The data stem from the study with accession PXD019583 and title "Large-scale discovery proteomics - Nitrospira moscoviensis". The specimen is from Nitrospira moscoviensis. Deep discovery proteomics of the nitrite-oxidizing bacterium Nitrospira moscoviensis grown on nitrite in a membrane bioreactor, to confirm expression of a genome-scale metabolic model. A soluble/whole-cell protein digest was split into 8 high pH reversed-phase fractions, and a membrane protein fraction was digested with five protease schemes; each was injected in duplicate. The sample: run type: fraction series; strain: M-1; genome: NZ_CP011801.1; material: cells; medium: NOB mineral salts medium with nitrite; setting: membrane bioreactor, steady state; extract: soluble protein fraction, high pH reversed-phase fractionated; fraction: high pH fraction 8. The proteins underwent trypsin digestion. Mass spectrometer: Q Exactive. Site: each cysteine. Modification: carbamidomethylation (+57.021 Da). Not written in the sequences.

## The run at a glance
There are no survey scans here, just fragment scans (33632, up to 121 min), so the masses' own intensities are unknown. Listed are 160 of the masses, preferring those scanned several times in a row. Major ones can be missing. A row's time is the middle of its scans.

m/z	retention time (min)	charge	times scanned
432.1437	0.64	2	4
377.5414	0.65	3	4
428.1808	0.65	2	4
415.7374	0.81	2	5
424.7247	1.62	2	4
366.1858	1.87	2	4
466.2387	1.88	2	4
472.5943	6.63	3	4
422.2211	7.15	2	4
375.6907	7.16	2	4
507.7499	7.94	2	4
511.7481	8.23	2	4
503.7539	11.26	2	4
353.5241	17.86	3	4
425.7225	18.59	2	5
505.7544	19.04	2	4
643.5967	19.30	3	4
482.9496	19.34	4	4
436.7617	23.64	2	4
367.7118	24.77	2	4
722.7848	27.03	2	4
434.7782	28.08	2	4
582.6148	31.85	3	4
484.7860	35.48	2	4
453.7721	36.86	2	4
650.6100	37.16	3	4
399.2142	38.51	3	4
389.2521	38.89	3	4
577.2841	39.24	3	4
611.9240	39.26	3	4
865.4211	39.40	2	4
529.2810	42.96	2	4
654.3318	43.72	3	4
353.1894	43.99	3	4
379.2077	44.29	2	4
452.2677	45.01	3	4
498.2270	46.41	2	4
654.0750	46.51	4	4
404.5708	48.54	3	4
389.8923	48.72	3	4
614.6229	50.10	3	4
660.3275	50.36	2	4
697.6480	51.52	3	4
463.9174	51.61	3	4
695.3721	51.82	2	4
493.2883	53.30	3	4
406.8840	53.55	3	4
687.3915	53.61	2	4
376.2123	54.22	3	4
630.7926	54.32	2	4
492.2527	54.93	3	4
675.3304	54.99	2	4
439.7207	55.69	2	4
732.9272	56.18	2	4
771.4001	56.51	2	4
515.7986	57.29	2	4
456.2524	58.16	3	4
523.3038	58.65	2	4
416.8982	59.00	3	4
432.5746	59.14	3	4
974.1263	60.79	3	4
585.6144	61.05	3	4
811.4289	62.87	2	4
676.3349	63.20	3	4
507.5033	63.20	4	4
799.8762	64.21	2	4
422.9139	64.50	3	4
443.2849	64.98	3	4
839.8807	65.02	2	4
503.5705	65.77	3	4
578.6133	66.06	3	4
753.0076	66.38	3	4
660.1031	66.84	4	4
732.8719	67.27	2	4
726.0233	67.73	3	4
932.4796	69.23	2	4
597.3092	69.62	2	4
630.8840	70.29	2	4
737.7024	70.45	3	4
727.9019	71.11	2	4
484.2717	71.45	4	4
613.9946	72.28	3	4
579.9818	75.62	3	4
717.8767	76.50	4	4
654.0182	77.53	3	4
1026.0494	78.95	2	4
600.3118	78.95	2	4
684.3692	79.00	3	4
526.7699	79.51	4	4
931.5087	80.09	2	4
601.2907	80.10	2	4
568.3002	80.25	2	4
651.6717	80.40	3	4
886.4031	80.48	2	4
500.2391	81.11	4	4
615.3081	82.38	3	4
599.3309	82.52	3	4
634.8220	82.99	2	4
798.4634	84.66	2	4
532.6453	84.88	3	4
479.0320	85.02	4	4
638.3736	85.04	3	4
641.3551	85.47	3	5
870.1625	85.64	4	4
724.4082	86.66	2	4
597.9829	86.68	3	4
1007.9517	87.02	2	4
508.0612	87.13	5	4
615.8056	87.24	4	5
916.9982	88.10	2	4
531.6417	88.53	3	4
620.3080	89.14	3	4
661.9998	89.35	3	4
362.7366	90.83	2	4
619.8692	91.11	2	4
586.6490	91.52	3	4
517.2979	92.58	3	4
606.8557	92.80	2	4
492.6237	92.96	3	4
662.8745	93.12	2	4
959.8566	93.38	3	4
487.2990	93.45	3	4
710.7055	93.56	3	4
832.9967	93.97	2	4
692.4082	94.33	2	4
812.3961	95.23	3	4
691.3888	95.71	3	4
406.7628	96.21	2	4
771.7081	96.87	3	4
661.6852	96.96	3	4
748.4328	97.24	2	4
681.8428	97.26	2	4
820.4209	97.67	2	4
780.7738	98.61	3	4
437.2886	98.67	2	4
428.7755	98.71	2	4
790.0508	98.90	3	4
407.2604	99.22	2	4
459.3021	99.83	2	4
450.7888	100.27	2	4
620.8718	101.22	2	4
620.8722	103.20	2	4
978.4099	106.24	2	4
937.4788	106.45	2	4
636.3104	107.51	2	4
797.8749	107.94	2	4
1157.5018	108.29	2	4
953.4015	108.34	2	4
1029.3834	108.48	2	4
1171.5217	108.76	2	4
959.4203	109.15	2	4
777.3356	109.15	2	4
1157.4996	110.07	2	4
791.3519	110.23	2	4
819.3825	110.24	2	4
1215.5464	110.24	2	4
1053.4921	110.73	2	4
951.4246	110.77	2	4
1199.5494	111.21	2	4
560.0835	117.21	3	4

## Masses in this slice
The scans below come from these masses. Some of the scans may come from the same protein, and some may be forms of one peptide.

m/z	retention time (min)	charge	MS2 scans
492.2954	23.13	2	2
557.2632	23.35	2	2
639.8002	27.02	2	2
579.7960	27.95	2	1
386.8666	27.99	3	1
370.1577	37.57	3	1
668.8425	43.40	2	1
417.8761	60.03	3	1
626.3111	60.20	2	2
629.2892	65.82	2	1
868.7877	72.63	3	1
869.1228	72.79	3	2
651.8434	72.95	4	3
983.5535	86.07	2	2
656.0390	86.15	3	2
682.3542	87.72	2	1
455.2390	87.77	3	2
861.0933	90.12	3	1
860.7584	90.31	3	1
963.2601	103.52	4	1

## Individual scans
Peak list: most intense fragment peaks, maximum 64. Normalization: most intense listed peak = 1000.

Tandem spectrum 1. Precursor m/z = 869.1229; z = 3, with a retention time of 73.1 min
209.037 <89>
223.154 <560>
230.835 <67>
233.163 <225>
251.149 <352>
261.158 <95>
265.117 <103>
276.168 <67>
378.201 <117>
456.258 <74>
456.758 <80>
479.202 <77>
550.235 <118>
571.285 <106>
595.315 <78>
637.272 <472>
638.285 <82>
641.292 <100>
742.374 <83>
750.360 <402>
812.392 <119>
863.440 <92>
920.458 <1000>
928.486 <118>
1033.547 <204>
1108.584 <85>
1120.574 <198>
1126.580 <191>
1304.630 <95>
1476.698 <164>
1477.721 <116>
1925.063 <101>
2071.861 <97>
Explained peaks: [(456.258, "y_4"), (571.285, "y_5"), (928.486, "y_8"), (1126.580, "y_10"), (251.149, "b_2"), (456.758, "b_8^2+"), (1108.584, "y_10-18"), (223.154, "a_2"), (378.201, "internal ITY")]
Proposed peptides: {"HITYLVNAAGYFKPTPFLDHTAK picked at isotope +1": "fairly confident, 90%"}
From: Putative 3-oxoacyl-(Acyl-carrier-protein) reductase (NITMOv2_4239, A0A0K2GI21)

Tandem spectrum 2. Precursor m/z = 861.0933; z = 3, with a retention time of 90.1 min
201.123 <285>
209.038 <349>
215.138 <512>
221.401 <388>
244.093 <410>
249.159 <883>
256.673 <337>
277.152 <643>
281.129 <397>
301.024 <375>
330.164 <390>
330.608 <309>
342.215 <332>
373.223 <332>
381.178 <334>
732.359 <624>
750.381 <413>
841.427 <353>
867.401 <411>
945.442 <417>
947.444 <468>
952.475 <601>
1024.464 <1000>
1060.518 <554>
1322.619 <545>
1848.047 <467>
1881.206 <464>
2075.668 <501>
Explained peaks: [(732.359, "y_6"), (1024.464, "y_8"), (1322.619, "y_11"), (330.164, "b_3"), (215.138, "a_2")]
Proposed peptides: {"ELSSLGTVETLQANLYESNDIQR picked at isotope +1": "tentative, 60%", "other": "tentative, 40%"}
From: Putative 3-oxoacyl-(Acyl-carrier-protein) reductase (NITMOv2_4239, A0A0K2GI21), if the peptide is right

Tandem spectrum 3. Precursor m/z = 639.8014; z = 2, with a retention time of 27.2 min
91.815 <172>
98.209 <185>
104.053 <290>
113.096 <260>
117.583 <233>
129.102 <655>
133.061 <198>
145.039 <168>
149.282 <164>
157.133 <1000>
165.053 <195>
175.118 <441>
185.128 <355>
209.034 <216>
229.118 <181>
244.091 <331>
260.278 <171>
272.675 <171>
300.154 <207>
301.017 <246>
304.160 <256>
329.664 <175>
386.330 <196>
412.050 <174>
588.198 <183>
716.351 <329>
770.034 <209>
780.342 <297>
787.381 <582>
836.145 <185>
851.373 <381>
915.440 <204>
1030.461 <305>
Explained peaks: [(175.118, "y_1"), (304.160, "y_2"), (185.128, "b_2"), (300.154, "b_3"), (716.351, "y_6-64"), (157.133, "a_2"), (104.053, "Imm-M")]
Proposed peptides: {"ALDQATM[Oxidation]VEER": "confident, 99%"}
From: Imidazoleglycerol-phosphate dehydratase (hisB, A0A0K2G8G2)

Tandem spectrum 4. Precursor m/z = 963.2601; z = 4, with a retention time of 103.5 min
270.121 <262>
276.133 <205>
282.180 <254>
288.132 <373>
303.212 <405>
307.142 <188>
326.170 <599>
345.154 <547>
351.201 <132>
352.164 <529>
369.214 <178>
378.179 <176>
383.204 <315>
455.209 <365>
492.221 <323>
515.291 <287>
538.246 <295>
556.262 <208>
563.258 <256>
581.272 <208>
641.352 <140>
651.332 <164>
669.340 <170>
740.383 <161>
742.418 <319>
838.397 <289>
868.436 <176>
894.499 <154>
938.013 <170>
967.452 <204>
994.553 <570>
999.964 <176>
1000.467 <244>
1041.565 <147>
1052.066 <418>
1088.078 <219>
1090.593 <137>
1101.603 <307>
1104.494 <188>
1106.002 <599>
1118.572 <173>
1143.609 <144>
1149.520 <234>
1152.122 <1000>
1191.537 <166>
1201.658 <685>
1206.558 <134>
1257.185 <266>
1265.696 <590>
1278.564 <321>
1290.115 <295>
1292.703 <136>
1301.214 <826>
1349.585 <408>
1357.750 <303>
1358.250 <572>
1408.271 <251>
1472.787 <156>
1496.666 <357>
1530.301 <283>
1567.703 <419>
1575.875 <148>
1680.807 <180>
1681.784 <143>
Explained peaks: [(303.212, "y_2"), (515.291, "y_4"), (742.418, "y_6"), (894.499, "y_15^2+"), (938.013, "y_16^2+"), (994.553, "y_17^2+"), (1052.066, "y_18^2+"), (1101.603, "y_19^2+"), (1152.122, "y_20^2+"), (1201.658, "y_21^2+"), (1265.696, "y_22^2+"), (1301.214, "y_23^2+"), (1357.750, "y_24^2+"), (1408.271, "y_25^2+"), (1472.787, "y_26^2+"), (1530.301, "y_27^2+"), (1090.593, "y_29^3+"), (352.164, "b_3"), (581.272, "b_6"), (1143.609, "y_20-17^2+"), (1257.185, "y_22-17^2+"), (1292.703, "y_23-17^2+"), (492.221, "b_5-18"), (563.258, "b_6-18"), (276.133, "internal GFA"), (282.180, "internal APL"), (326.170, "internal PLD"), (369.214, "internal SAPL"), (455.209, "internal PLDE"), (556.262, "internal PLDET"), (669.340, "internal PLDETL"), (1358.250, "y_24^2+ isotope")]
Proposed peptides: {"FGFASAPLDETLAQVTVDLSGRPFLVYNVNLPDRK": "confident, 99%"}
From: Imidazoleglycerol-phosphate dehydratase (hisB, A0A0K2G8G2)

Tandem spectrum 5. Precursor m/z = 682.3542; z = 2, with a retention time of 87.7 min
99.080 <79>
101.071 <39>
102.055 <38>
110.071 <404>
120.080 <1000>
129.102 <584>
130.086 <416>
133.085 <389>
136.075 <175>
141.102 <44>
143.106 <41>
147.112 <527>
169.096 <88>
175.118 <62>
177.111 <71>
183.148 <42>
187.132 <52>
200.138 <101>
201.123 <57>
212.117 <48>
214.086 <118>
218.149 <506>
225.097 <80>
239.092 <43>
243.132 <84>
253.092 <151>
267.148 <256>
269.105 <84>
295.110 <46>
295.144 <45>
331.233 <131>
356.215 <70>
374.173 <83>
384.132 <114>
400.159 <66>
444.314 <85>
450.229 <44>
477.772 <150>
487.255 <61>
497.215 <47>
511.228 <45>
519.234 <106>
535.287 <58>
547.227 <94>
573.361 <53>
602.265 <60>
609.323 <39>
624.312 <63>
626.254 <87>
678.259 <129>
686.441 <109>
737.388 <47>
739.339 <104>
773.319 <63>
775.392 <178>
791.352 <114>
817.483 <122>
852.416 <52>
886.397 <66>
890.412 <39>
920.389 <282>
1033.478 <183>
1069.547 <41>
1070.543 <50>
Explained peaks: [(147.112, "y_1"), (218.149, "y_2"), (331.233, "y_3"), (444.314, "y_4"), (573.361, "y_5"), (686.441, "y_6"), (817.483, "y_7"), (477.772, "y_8^2+"), (535.287, "y_9^2+"), (295.144, "b_2"), (547.227, "b_4"), (791.352, "b_6"), (920.389, "b_7"), (1033.478, "b_8"), (129.102, "y_1-18"), (130.086, "y_1-17"), (200.138, "y_2-18"), (201.123, "y_2-17"), (267.148, "a_2"), (519.234, "a_4"), (225.097, "internal DH-28"), (243.132, "internal LE"), (253.092, "internal DH"), (269.105, "internal HM"), (356.215, "internal LEL"), (374.173, "internal MLE"), (384.132, "internal DHM"), (400.159, "internal FDH"), (487.255, "internal MLEL"), (497.215, "internal DHML"), (511.228, "internal HMLE"), (102.055, "Imm-E"), (110.071, "Imm-H"), (120.080, "Imm-F")]
Proposed peptides: {"FFDHMLELLAK": "confident, 99%"}
From: Imidazoleglycerol-phosphate dehydratase (hisB, A0A0K2G8G2)

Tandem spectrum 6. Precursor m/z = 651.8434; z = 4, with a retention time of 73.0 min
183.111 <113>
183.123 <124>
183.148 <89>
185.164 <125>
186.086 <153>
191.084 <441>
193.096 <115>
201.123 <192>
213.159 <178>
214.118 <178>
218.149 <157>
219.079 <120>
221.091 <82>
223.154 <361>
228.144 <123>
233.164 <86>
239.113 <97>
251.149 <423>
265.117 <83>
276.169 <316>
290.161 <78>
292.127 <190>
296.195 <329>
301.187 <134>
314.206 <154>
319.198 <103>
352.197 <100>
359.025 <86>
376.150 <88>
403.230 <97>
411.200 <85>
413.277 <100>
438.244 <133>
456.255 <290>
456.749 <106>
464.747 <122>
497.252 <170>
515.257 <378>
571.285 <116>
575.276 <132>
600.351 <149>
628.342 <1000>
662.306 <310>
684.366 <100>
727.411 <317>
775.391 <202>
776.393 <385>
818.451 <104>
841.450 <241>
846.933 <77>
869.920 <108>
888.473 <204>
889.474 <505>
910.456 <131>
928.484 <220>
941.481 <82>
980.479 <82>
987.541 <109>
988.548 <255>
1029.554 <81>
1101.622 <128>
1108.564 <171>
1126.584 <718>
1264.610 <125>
Explained peaks: [(218.149, "y_2"), (319.198, "y_3"), (456.255, "y_4"), (571.285, "y_5"), (684.366, "y_6"), (928.484, "y_8"), (464.747, "y_8^2+"), (1126.584, "y_10"), (846.933, "y_15^2+"), (251.149, "b_2"), (352.197, "b_3"), (515.257, "b_4"), (628.342, "b_5"), (727.411, "b_6"), (841.450, "b_7"), (456.749, "b_8^2+"), (201.123, "y_2-17"), (301.187, "y_3-18"), (438.244, "y_4-18"), (1108.564, "y_10-18"), (497.252, "b_4-18"), (223.154, "a_2"), (600.351, "a_5"), (185.164, "internal LV-28"), (186.086, "internal NA"), (193.096, "internal GY-28"), (213.159, "internal LV"), (214.118, "internal VN"), (221.091, "internal GY"), (239.113, "internal HT"), (265.117, "internal TY"), (276.169, "internal FK"), (292.127, "internal AGY")]
Proposed peptides: {"HITYLVNAAGYFKPTPFLDHTAK": "confident, 99%"}
From: Putative 3-oxoacyl-(Acyl-carrier-protein) reductase (NITMOv2_4239, A0A0K2GI21)
Looks chimeric with: VTIVLLSGDLDR, charge 2, m/z 650.88; its peaks: b_3 314.206, y_3 403.230, b_4 413.277, y_5 575.276, y_6 662.306, y_7 775.391, y_8 888.473, y_9 987.541

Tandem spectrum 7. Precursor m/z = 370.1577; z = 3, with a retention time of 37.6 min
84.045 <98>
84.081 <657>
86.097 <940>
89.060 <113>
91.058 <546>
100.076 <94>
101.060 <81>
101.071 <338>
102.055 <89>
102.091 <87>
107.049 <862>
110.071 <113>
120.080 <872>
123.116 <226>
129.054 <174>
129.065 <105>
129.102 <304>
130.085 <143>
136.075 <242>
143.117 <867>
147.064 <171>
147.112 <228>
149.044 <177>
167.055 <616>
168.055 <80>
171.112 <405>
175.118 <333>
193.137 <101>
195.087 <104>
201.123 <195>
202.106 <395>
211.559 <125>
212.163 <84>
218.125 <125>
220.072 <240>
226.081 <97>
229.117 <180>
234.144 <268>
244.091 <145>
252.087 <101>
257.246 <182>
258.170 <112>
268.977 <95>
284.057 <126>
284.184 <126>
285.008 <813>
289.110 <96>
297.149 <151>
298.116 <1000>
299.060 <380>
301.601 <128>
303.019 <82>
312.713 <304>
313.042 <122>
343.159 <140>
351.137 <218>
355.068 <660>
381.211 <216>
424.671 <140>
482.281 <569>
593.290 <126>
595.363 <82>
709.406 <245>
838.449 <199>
Explained peaks: no assignments
Proposed peptides: no reliable match

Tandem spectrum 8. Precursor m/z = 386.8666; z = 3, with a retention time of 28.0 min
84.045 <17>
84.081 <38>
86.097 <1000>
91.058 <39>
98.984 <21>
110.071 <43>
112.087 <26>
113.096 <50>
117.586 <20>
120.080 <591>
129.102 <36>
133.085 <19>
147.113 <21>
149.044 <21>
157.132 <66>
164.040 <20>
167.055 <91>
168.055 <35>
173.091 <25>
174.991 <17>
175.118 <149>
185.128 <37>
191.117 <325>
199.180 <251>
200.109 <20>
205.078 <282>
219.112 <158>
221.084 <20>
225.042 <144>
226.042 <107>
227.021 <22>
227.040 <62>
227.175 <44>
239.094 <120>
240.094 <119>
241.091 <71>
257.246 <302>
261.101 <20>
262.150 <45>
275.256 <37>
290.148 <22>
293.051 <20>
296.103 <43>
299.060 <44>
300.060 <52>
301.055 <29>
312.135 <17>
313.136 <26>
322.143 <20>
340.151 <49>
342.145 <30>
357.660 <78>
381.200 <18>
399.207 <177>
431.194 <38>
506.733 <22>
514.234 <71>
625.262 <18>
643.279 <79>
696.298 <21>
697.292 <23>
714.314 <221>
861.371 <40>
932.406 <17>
Explained peaks: [(175.118, "y_1"), (262.150, "y_2"), (399.207, "y_3"), (200.109, "y_3^2+"), (514.234, "y_4"), (643.279, "y_5"), (322.143, "y_5^2+"), (714.314, "y_6"), (357.660, "y_6^2+"), (861.371, "y_7"), (431.194, "y_7^2+"), (932.406, "y_8"), (227.175, "b_2"), (381.200, "y_3-18"), (625.262, "y_5-18"), (313.136, "y_5-18^2+"), (696.298, "y_6-18"), (697.292, "y_6-17"), (199.180, "a_2"), (157.132, "internal IA-28"), (185.128, "internal IA"), (191.117, "internal AF-28"), (219.112, "internal AF"), (290.148, "internal AFA"), (84.045, "Imm-E-18"), (86.097, "Imm-L/I"), (110.071, "Imm-H"), (112.087, "Imm-R-17"), (120.080, "Imm-F")]
Proposed peptides: {"IIAFAEDHSR": "confident, 99%"}
From: Putative 3-oxoacyl-(Acyl-carrier-protein) reductase (NITMOv2_4239, A0A0K2GI21)

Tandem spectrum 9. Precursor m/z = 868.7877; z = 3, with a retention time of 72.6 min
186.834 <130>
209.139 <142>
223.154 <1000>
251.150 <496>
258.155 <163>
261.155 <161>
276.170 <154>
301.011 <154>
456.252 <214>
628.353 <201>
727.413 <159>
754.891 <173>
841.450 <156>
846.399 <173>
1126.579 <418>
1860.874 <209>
Same neutral mass as scan 6, in a different charge state and at about the same time. Recurring here: scan 6's b_2, b_5, b_6, b_7, y_4 and y_10.
Explained peaks: [(456.252, "y_4"), (1126.579, "y_10"), (251.150, "b_2"), (628.353, "b_5"), (727.413, "b_6"), (841.450, "b_7"), (223.154, "a_2"), (276.170, "internal FK")]
Proposed peptides: {"HITYLVNAAGYFKPTPFLDHTAK": "fairly confident, 90%"}
From: Putative 3-oxoacyl-(Acyl-carrier-protein) reductase (NITMOv2_4239, A0A0K2GI21)

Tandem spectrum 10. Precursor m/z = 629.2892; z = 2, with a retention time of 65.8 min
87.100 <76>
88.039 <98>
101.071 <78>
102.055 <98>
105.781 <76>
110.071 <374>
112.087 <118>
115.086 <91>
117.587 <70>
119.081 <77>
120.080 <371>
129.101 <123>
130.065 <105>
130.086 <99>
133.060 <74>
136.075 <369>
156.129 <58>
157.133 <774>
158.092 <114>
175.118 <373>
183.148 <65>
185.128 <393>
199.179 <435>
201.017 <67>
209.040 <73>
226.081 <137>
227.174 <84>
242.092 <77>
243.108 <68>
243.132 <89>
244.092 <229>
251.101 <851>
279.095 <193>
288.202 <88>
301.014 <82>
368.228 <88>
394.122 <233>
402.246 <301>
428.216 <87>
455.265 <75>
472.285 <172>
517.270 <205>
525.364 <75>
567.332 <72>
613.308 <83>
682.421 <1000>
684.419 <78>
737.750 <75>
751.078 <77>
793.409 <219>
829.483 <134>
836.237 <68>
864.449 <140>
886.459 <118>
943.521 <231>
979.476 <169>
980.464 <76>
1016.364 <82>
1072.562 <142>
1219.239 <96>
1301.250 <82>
Explained peaks: [(175.118, "y_1"), (402.246, "y_3"), (517.270, "y_4"), (793.409, "y_6"), (864.449, "y_7"), (979.476, "y_8"), (279.095, "b_2"), (394.122, "b_3"), (158.092, "y_1-17"), (88.039, "a_1"), (251.101, "a_2"), (112.087, "Imm-R-17"), (136.075, "Imm-Y")]
Proposed peptides: {"DYDAYLDLNR": "confident, 99%"}
From: Putative 3-oxoacyl-(Acyl-carrier-protein) reductase (NITMOv2_4239, A0A0K2GI21)

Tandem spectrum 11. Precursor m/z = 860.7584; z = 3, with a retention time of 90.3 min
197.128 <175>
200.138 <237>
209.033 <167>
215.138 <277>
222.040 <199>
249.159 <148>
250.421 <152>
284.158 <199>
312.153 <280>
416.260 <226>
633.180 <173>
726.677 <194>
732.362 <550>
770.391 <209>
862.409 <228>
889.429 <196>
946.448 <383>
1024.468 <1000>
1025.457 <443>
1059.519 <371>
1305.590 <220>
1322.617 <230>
Explained peaks: [(416.260, "y_3"), (732.362, "y_6"), (1024.468, "y_8"), (1322.617, "y_11"), (1305.590, "y_11-17"), (312.153, "b_3-18"), (215.138, "a_2")]
Proposed peptides: {"ELSSLGTVETLQANLYESNDIQR": "tentative, 60%", "other": "tentative, 40%"}
From: Putative 3-oxoacyl-(Acyl-carrier-protein) reductase (NITMOv2_4239, A0A0K2GI21), if the peptide is right

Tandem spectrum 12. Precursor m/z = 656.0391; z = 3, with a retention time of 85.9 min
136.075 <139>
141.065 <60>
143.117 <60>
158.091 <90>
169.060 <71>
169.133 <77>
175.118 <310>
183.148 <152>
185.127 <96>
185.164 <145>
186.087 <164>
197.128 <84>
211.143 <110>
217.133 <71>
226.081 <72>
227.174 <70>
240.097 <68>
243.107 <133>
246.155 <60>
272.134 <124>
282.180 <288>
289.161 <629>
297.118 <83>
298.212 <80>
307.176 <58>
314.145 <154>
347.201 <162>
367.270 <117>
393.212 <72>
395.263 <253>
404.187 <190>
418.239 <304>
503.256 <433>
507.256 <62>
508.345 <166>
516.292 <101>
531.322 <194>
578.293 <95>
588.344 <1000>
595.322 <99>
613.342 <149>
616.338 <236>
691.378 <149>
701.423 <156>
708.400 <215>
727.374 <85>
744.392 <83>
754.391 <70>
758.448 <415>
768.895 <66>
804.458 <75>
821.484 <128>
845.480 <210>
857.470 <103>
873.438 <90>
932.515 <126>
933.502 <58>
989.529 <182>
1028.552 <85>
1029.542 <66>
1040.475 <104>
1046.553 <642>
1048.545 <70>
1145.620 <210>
Explained peaks: [(175.118, "y_1"), (246.155, "y_2"), (347.201, "y_3"), (418.239, "y_4"), (531.322, "y_5"), (588.344, "y_6"), (701.423, "y_7"), (758.448, "y_8"), (845.480, "y_9"), (932.515, "y_10"), (989.529, "y_11"), (1046.553, "y_12"), (1145.620, "y_13"), (186.087, "b_2"), (314.145, "b_3"), (595.322, "b_6"), (708.400, "b_7"), (821.484, "b_8"), (1028.552, "y_12-18"), (169.060, "b_2-17"), (297.118, "b_3-17"), (507.256, "b_5-17"), (578.293, "b_6-17"), (691.378, "b_7-17"), (804.458, "b_8-17"), (158.091, "a_2"), (183.148, "internal PL-28"), (185.127, "internal LA"), (211.143, "internal PL"), (227.174, "internal LI"), (243.107, "internal NQ"), (282.180, "internal PLA"), (298.212, "internal LAL"), (395.263, "internal PLAL"), (508.345, "internal PLALI")]
Proposed peptides: {"ANQPLALIVGGSSGIGLATAR": "confident, 99%"}
From: Putative 3-oxoacyl-(Acyl-carrier-protein) reductase (NITMOv2_4239, A0A0K2GI21)
Looks chimeric with: VPGEFKDETIKQYVIEQLVDNR, charge 4, m/z 655.84; its peaks: b_2 197.128, y_2 289.161, y_3 404.187, y_4 503.256, y_5 616.338, y_6 744.392, y_7 873.438

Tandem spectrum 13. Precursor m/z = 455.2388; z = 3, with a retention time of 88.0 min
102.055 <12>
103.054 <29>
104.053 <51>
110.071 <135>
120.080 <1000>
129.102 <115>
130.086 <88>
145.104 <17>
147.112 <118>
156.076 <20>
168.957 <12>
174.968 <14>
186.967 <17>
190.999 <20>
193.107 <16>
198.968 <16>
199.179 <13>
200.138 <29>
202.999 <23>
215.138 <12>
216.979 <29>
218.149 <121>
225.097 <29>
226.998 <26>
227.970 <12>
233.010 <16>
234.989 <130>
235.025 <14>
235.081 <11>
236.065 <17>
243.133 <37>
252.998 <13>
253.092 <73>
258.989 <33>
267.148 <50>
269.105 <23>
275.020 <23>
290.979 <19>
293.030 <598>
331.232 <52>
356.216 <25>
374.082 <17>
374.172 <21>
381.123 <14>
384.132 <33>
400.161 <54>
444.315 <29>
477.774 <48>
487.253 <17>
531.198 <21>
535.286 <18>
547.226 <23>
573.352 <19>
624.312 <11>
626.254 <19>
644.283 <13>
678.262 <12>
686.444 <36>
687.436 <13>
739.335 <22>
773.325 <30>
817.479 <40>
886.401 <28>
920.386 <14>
The same neutral mass as scan 5, in a different charge state and at about the same time. The peaks in common include that scan's y_2, y_3, y_4, y_5, y_6, y_7, y_8^2+ and y_9^2+.
Explained peaks: [(147.112, "y_1"), (218.149, "y_2"), (331.232, "y_3"), (444.315, "y_4"), (573.352, "y_5"), (686.444, "y_6"), (817.479, "y_7"), (477.774, "y_8^2+"), (535.286, "y_9^2+"), (547.226, "b_4"), (678.262, "b_5"), (920.386, "b_7"), (129.102, "y_1-18"), (130.086, "y_1-17"), (200.138, "y_2-18"), (267.148, "a_2"), (215.138, "internal LE-28"), (225.097, "internal DH-28"), (243.133, "internal LE"), (253.092, "internal DH"), (269.105, "internal HM"), (356.216, "internal LEL"), (374.172, "internal MLE"), (384.132, "internal DHM"), (400.161, "internal FDH"), (487.253, "internal MLEL"), (531.198, "internal FDHM"), (102.055, "Imm-E"), (104.053, "Imm-M"), (110.071, "Imm-H"), (120.080, "Imm-F")]
Proposed peptides: {"FFDHMLELLAK": "confident, 99%"}
From: Imidazoleglycerol-phosphate dehydratase (hisB, A0A0K2G8G2)

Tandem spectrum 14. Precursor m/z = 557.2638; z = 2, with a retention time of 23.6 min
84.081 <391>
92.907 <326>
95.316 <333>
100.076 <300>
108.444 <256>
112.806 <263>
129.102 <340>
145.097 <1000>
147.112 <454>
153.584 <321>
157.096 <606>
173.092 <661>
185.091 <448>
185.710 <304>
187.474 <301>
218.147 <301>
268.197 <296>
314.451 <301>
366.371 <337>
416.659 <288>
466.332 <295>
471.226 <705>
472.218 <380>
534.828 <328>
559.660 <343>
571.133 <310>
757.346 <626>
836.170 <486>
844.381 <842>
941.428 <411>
Explained peaks: [(147.112, "y_1"), (218.147, "y_2"), (757.346, "y_7"), (844.381, "y_8"), (941.428, "y_9"), (471.226, "y_9^2+"), (173.092, "b_2"), (129.102, "y_1-18"), (145.097, "a_2"), (84.081, "Imm-K-17")]
Proposed peptides: {"ATPSSAYSMAK": "confident, 99%"}
From: Putative 3-oxoacyl-(Acyl-carrier-protein) reductase (NITMOv2_4239, A0A0K2GI21)

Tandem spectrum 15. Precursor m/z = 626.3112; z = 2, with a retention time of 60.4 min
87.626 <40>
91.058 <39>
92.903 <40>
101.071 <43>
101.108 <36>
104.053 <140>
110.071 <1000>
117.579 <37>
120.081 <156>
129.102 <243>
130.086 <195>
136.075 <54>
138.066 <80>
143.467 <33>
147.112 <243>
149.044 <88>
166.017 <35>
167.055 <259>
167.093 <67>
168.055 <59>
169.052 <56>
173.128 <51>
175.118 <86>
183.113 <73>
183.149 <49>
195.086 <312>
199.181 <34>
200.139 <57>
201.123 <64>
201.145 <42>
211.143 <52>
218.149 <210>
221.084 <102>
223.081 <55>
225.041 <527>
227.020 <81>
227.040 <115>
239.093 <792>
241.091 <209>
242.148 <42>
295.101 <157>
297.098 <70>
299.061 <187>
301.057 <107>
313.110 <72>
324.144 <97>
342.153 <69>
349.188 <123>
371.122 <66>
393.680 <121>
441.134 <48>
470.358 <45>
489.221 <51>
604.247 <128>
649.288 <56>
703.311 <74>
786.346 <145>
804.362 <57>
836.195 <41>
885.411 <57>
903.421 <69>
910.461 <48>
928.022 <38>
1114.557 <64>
Explained peaks: [(147.112, "y_1"), (218.149, "y_2"), (349.188, "y_3"), (910.461, "y_8"), (1114.557, "y_10"), (195.086, "b_2"), (342.153, "b_3"), (489.221, "b_4"), (604.247, "b_5"), (703.311, "b_6"), (804.362, "b_7"), (903.421, "b_8"), (129.102, "y_1-18"), (130.086, "y_1-17"), (200.139, "y_2-18"), (201.123, "y_2-17"), (324.144, "b_3-18"), (786.346, "b_7-18"), (393.680, "b_7-18^2+"), (885.411, "b_8-18"), (167.093, "a_2"), (101.108, "Imm-K"), (104.053, "Imm-M"), (110.071, "Imm-H"), (120.081, "Imm-F")]
Proposed peptides: {"HGFFDVTVMAK": "confident, 99%"}
From: Imidazoleglycerol-phosphate dehydratase (hisB, A0A0K2G8G2)

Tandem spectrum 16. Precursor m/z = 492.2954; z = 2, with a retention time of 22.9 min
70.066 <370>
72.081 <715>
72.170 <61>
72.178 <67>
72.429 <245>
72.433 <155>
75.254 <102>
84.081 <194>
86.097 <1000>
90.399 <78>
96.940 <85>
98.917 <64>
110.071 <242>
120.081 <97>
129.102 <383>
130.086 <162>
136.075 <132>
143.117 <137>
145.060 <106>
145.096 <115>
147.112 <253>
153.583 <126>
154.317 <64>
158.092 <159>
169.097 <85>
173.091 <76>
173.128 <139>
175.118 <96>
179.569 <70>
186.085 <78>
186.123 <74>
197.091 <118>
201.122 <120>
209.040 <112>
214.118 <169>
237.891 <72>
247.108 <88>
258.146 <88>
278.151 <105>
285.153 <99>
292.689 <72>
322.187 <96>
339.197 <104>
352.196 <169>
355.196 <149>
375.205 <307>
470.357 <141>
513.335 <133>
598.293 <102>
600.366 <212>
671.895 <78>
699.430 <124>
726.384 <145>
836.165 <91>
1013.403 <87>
Explained peaks: [(147.112, "y_1"), (513.335, "y_5"), (600.366, "y_6"), (699.430, "y_7"), (214.118, "b_2"), (285.153, "b_3"), (129.102, "y_1-18"), (130.086, "y_1-17"), (197.091, "b_2-17"), (186.123, "a_2"), (355.196, "internal AVSP"), (70.066, "Imm-P"), (72.081, "Imm-V"), (84.081, "Imm-K-17")]
Proposed peptides: {"VNAVSPAVVK": "confident, 99%"}
From: Putative 3-oxoacyl-(Acyl-carrier-protein) reductase (NITMOv2_4239, A0A0K2GI21)

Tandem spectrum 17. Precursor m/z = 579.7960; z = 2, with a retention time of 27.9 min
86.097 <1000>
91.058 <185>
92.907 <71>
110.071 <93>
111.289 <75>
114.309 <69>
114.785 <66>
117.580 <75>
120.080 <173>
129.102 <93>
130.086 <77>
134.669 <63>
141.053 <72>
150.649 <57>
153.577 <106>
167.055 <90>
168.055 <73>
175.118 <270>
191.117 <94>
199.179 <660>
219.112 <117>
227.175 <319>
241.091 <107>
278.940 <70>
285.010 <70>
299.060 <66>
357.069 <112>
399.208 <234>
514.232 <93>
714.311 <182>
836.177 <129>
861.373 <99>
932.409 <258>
Same neutral mass as scan 8, at another charge and at about the same time. Shared peaks include scan 8's b_2, y_1, y_3, y_4, y_6, y_7 and y_8.
Explained peaks: [(175.118, "y_1"), (399.208, "y_3"), (514.232, "y_4"), (714.311, "y_6"), (861.373, "y_7"), (932.409, "y_8"), (227.175, "b_2"), (199.179, "a_2"), (191.117, "internal AF-28"), (219.112, "internal AF"), (86.097, "Imm-L/I"), (110.071, "Imm-H"), (120.080, "Imm-F")]
Proposed peptides: {"IIAFAEDHSR": "confident, 99%"}
From: Putative 3-oxoacyl-(Acyl-carrier-protein) reductase (NITMOv2_4239, A0A0K2GI21)

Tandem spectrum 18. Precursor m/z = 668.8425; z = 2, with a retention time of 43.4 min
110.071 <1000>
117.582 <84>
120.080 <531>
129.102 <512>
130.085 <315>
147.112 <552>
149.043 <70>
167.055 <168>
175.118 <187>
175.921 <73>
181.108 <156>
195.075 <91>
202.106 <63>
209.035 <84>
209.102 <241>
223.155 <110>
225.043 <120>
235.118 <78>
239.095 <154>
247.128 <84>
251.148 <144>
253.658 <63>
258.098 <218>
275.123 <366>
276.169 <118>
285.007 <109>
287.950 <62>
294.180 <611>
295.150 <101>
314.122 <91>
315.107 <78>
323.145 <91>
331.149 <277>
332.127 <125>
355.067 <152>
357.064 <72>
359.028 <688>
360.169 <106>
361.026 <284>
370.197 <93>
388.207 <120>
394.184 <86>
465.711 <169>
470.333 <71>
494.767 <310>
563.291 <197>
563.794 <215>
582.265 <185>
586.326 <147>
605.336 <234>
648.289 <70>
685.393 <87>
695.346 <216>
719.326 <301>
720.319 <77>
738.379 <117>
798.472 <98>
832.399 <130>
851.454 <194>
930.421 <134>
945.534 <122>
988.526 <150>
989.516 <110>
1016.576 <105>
Explained peaks: [(147.112, "y_1"), (294.180, "y_2"), (738.379, "y_6"), (851.454, "y_7"), (988.526, "y_8"), (494.767, "y_8^2+"), (563.291, "y_9^2+"), (930.421, "b_8"), (465.711, "b_8^2+"), (129.102, "y_1-18"), (130.085, "y_1-17"), (276.169, "y_2-18"), (195.075, "b_2-17"), (331.149, "b_3-18"), (332.127, "internal MEA"), (388.207, "internal HHI"), (110.071, "Imm-H"), (120.080, "Imm-F"), (563.794, "y_9^2+ isotope")]
Proposed peptides: {"NPHHIMEAIFK": "confident, 99%"}
From: Imidazoleglycerol-phosphate dehydratase (hisB, A0A0K2G8G2)

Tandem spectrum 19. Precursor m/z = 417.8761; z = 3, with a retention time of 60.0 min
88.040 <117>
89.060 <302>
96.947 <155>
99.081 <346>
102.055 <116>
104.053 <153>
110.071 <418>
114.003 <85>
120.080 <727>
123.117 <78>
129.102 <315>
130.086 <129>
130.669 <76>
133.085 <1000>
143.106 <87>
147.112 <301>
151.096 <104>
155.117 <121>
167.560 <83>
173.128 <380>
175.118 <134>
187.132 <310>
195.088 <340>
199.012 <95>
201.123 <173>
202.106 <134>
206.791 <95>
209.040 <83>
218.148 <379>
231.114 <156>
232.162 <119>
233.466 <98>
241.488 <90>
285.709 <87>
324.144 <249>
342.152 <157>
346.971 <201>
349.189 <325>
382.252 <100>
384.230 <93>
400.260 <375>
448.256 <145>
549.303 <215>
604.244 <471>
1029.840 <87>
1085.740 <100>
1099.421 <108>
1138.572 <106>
Same neutral mass as scan 15, at another charge and at about the same time. The peaks in common include scan 15's b_2, b_3, b_5, y_1, y_2 and y_3.
Explained peaks: [(147.112, "y_1"), (218.148, "y_2"), (349.189, "y_3"), (448.256, "y_4"), (549.303, "y_5"), (195.088, "b_2"), (342.152, "b_3"), (604.244, "b_5"), (129.102, "y_1-18"), (130.086, "y_1-17"), (201.123, "y_2-17"), (324.144, "b_3-18"), (231.114, "internal VM"), (88.040, "Imm-D"), (104.053, "Imm-M"), (110.071, "Imm-H"), (120.080, "Imm-F")]
Proposed peptides: {"HGFFDVTVMAK": "confident, 99%"}
From: Imidazoleglycerol-phosphate dehydratase (hisB, A0A0K2G8G2)

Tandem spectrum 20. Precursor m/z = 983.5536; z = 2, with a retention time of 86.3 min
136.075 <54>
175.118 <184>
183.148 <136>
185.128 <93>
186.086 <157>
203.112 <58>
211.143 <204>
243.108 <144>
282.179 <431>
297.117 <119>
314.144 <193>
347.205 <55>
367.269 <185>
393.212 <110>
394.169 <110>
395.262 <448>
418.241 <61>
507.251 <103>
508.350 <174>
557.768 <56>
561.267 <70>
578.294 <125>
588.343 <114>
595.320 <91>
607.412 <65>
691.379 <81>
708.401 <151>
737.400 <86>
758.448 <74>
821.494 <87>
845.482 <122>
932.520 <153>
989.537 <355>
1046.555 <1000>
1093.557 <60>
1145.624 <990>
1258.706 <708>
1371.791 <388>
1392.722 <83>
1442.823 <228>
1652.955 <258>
Same neutral mass as scan 12, in a different charge state and at about the same time. Shared peaks include scan 12's y_4, y_6, y_8, y_9, y_10, y_11, y_12 and y_13.
Explained peaks: [(175.118, "y_1"), (347.205, "y_3"), (418.241, "y_4"), (588.343, "y_6"), (758.448, "y_8"), (845.482, "y_9"), (932.520, "y_10"), (989.537, "y_11"), (1046.555, "y_12"), (1145.624, "y_13"), (1258.706, "y_14"), (1371.791, "y_15"), (1442.823, "y_16"), (1652.955, "y_18"), (186.086, "b_2"), (314.144, "b_3"), (595.320, "b_6"), (708.401, "b_7"), (821.494, "b_8"), (297.117, "b_3-17"), (394.169, "b_4-17"), (507.251, "b_5-17"), (578.294, "b_6-17"), (691.379, "b_7-17"), (183.148, "internal PL-28"), (185.128, "internal LA"), (211.143, "internal PL"), (243.108, "internal NQ"), (282.179, "internal PLA"), (395.262, "internal PLAL"), (508.350, "internal PLALI"), (607.412, "internal PLALIV")]
Proposed peptides: {"ANQPLALIVGGSSGIGLATAR": "confident, 99%"}
From: Putative 3-oxoacyl-(Acyl-carrier-protein) reductase (NITMOv2_4239, A0A0K2GI21)

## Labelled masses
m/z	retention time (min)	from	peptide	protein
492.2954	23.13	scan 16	VNAVSPAVVK	Putative 3-oxoacyl-(Acyl-carrier-protein) reductase (A0A0K2GI21)
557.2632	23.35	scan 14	ATPSSAYSMAK	Putative 3-oxoacyl-(Acyl-carrier-protein) reductase (A0A0K2GI21)
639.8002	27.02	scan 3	ALDQATM[Oxidation]VEER	hisB
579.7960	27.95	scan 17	IIAFAEDHSR	Putative 3-oxoacyl-(Acyl-carrier-protein) reductase (A0A0K2GI21)
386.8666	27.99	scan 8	IIAFAEDHSR	Putative 3-oxoacyl-(Acyl-carrier-protein) reductase (A0A0K2GI21)
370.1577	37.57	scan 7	no label	-
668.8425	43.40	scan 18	NPHHIMEAIFK	hisB
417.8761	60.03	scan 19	HGFFDVTVMAK	hisB
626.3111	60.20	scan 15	HGFFDVTVMAK	hisB
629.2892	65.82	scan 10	DYDAYLDLNR	Putative 3-oxoacyl-(Acyl-carrier-protein) reductase (A0A0K2GI21)
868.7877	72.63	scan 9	HITYLVNAAGYFKPTPFLDHTAK	Putative 3-oxoacyl-(Acyl-carrier-protein) reductase (A0A0K2GI21)
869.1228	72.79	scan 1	HITYLVNAAGYFKPTPFLDHTAK picked at isotope +1	Putative 3-oxoacyl-(Acyl-carrier-protein) reductase (A0A0K2GI21)
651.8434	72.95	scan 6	HITYLVNAAGYFKPTPFLDHTAK	Putative 3-oxoacyl-(Acyl-carrier-protein) reductase (A0A0K2GI21)
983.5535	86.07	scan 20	ANQPLALIVGGSSGIGLATAR	Putative 3-oxoacyl-(Acyl-carrier-protein) reductase (A0A0K2GI21)
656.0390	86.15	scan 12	ANQPLALIVGGSSGIGLATAR	Putative 3-oxoacyl-(Acyl-carrier-protein) reductase (A0A0K2GI21)
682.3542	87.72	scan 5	FFDHMLELLAK	hisB
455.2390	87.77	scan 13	FFDHMLELLAK	hisB
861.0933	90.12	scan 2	ELSSLGTVETLQANLYESNDIQR picked at isotope +1 (uncertain)	Putative 3-oxoacyl-(Acyl-carrier-protein) reductase (A0A0K2GI21), if the peptide is right
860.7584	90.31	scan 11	ELSSLGTVETLQANLYESNDIQR (uncertain)	Putative 3-oxoacyl-(Acyl-carrier-protein) reductase (A0A0K2GI21), if the peptide is right
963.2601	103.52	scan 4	FGFASAPLDETLAQVTVDLSGRPFLVYNVNLPDRK	hisB

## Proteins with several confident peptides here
- Scans 1, 6, 8, 9, 10, 12, 14, 16, 17 and 20: 6 peptides of Putative 3-oxoacyl-(Acyl-carrier-protein) reductase (NITMOv2_4239, A0A0K2GI21). These scans cover residues 4-24, 72-114, 149-159 and 180-189 of its 255 residues. Scans 2 and 11 may belong here too.
- Scans 3, 4, 5, 13, 15, 18 and 19: 5 peptides of Imidazoleglycerol-phosphate dehydratase (hisB, A0A0K2G8G2). These scans cover residues 41-62, 97-131, 164-174 and 179-189 of its 201 residues.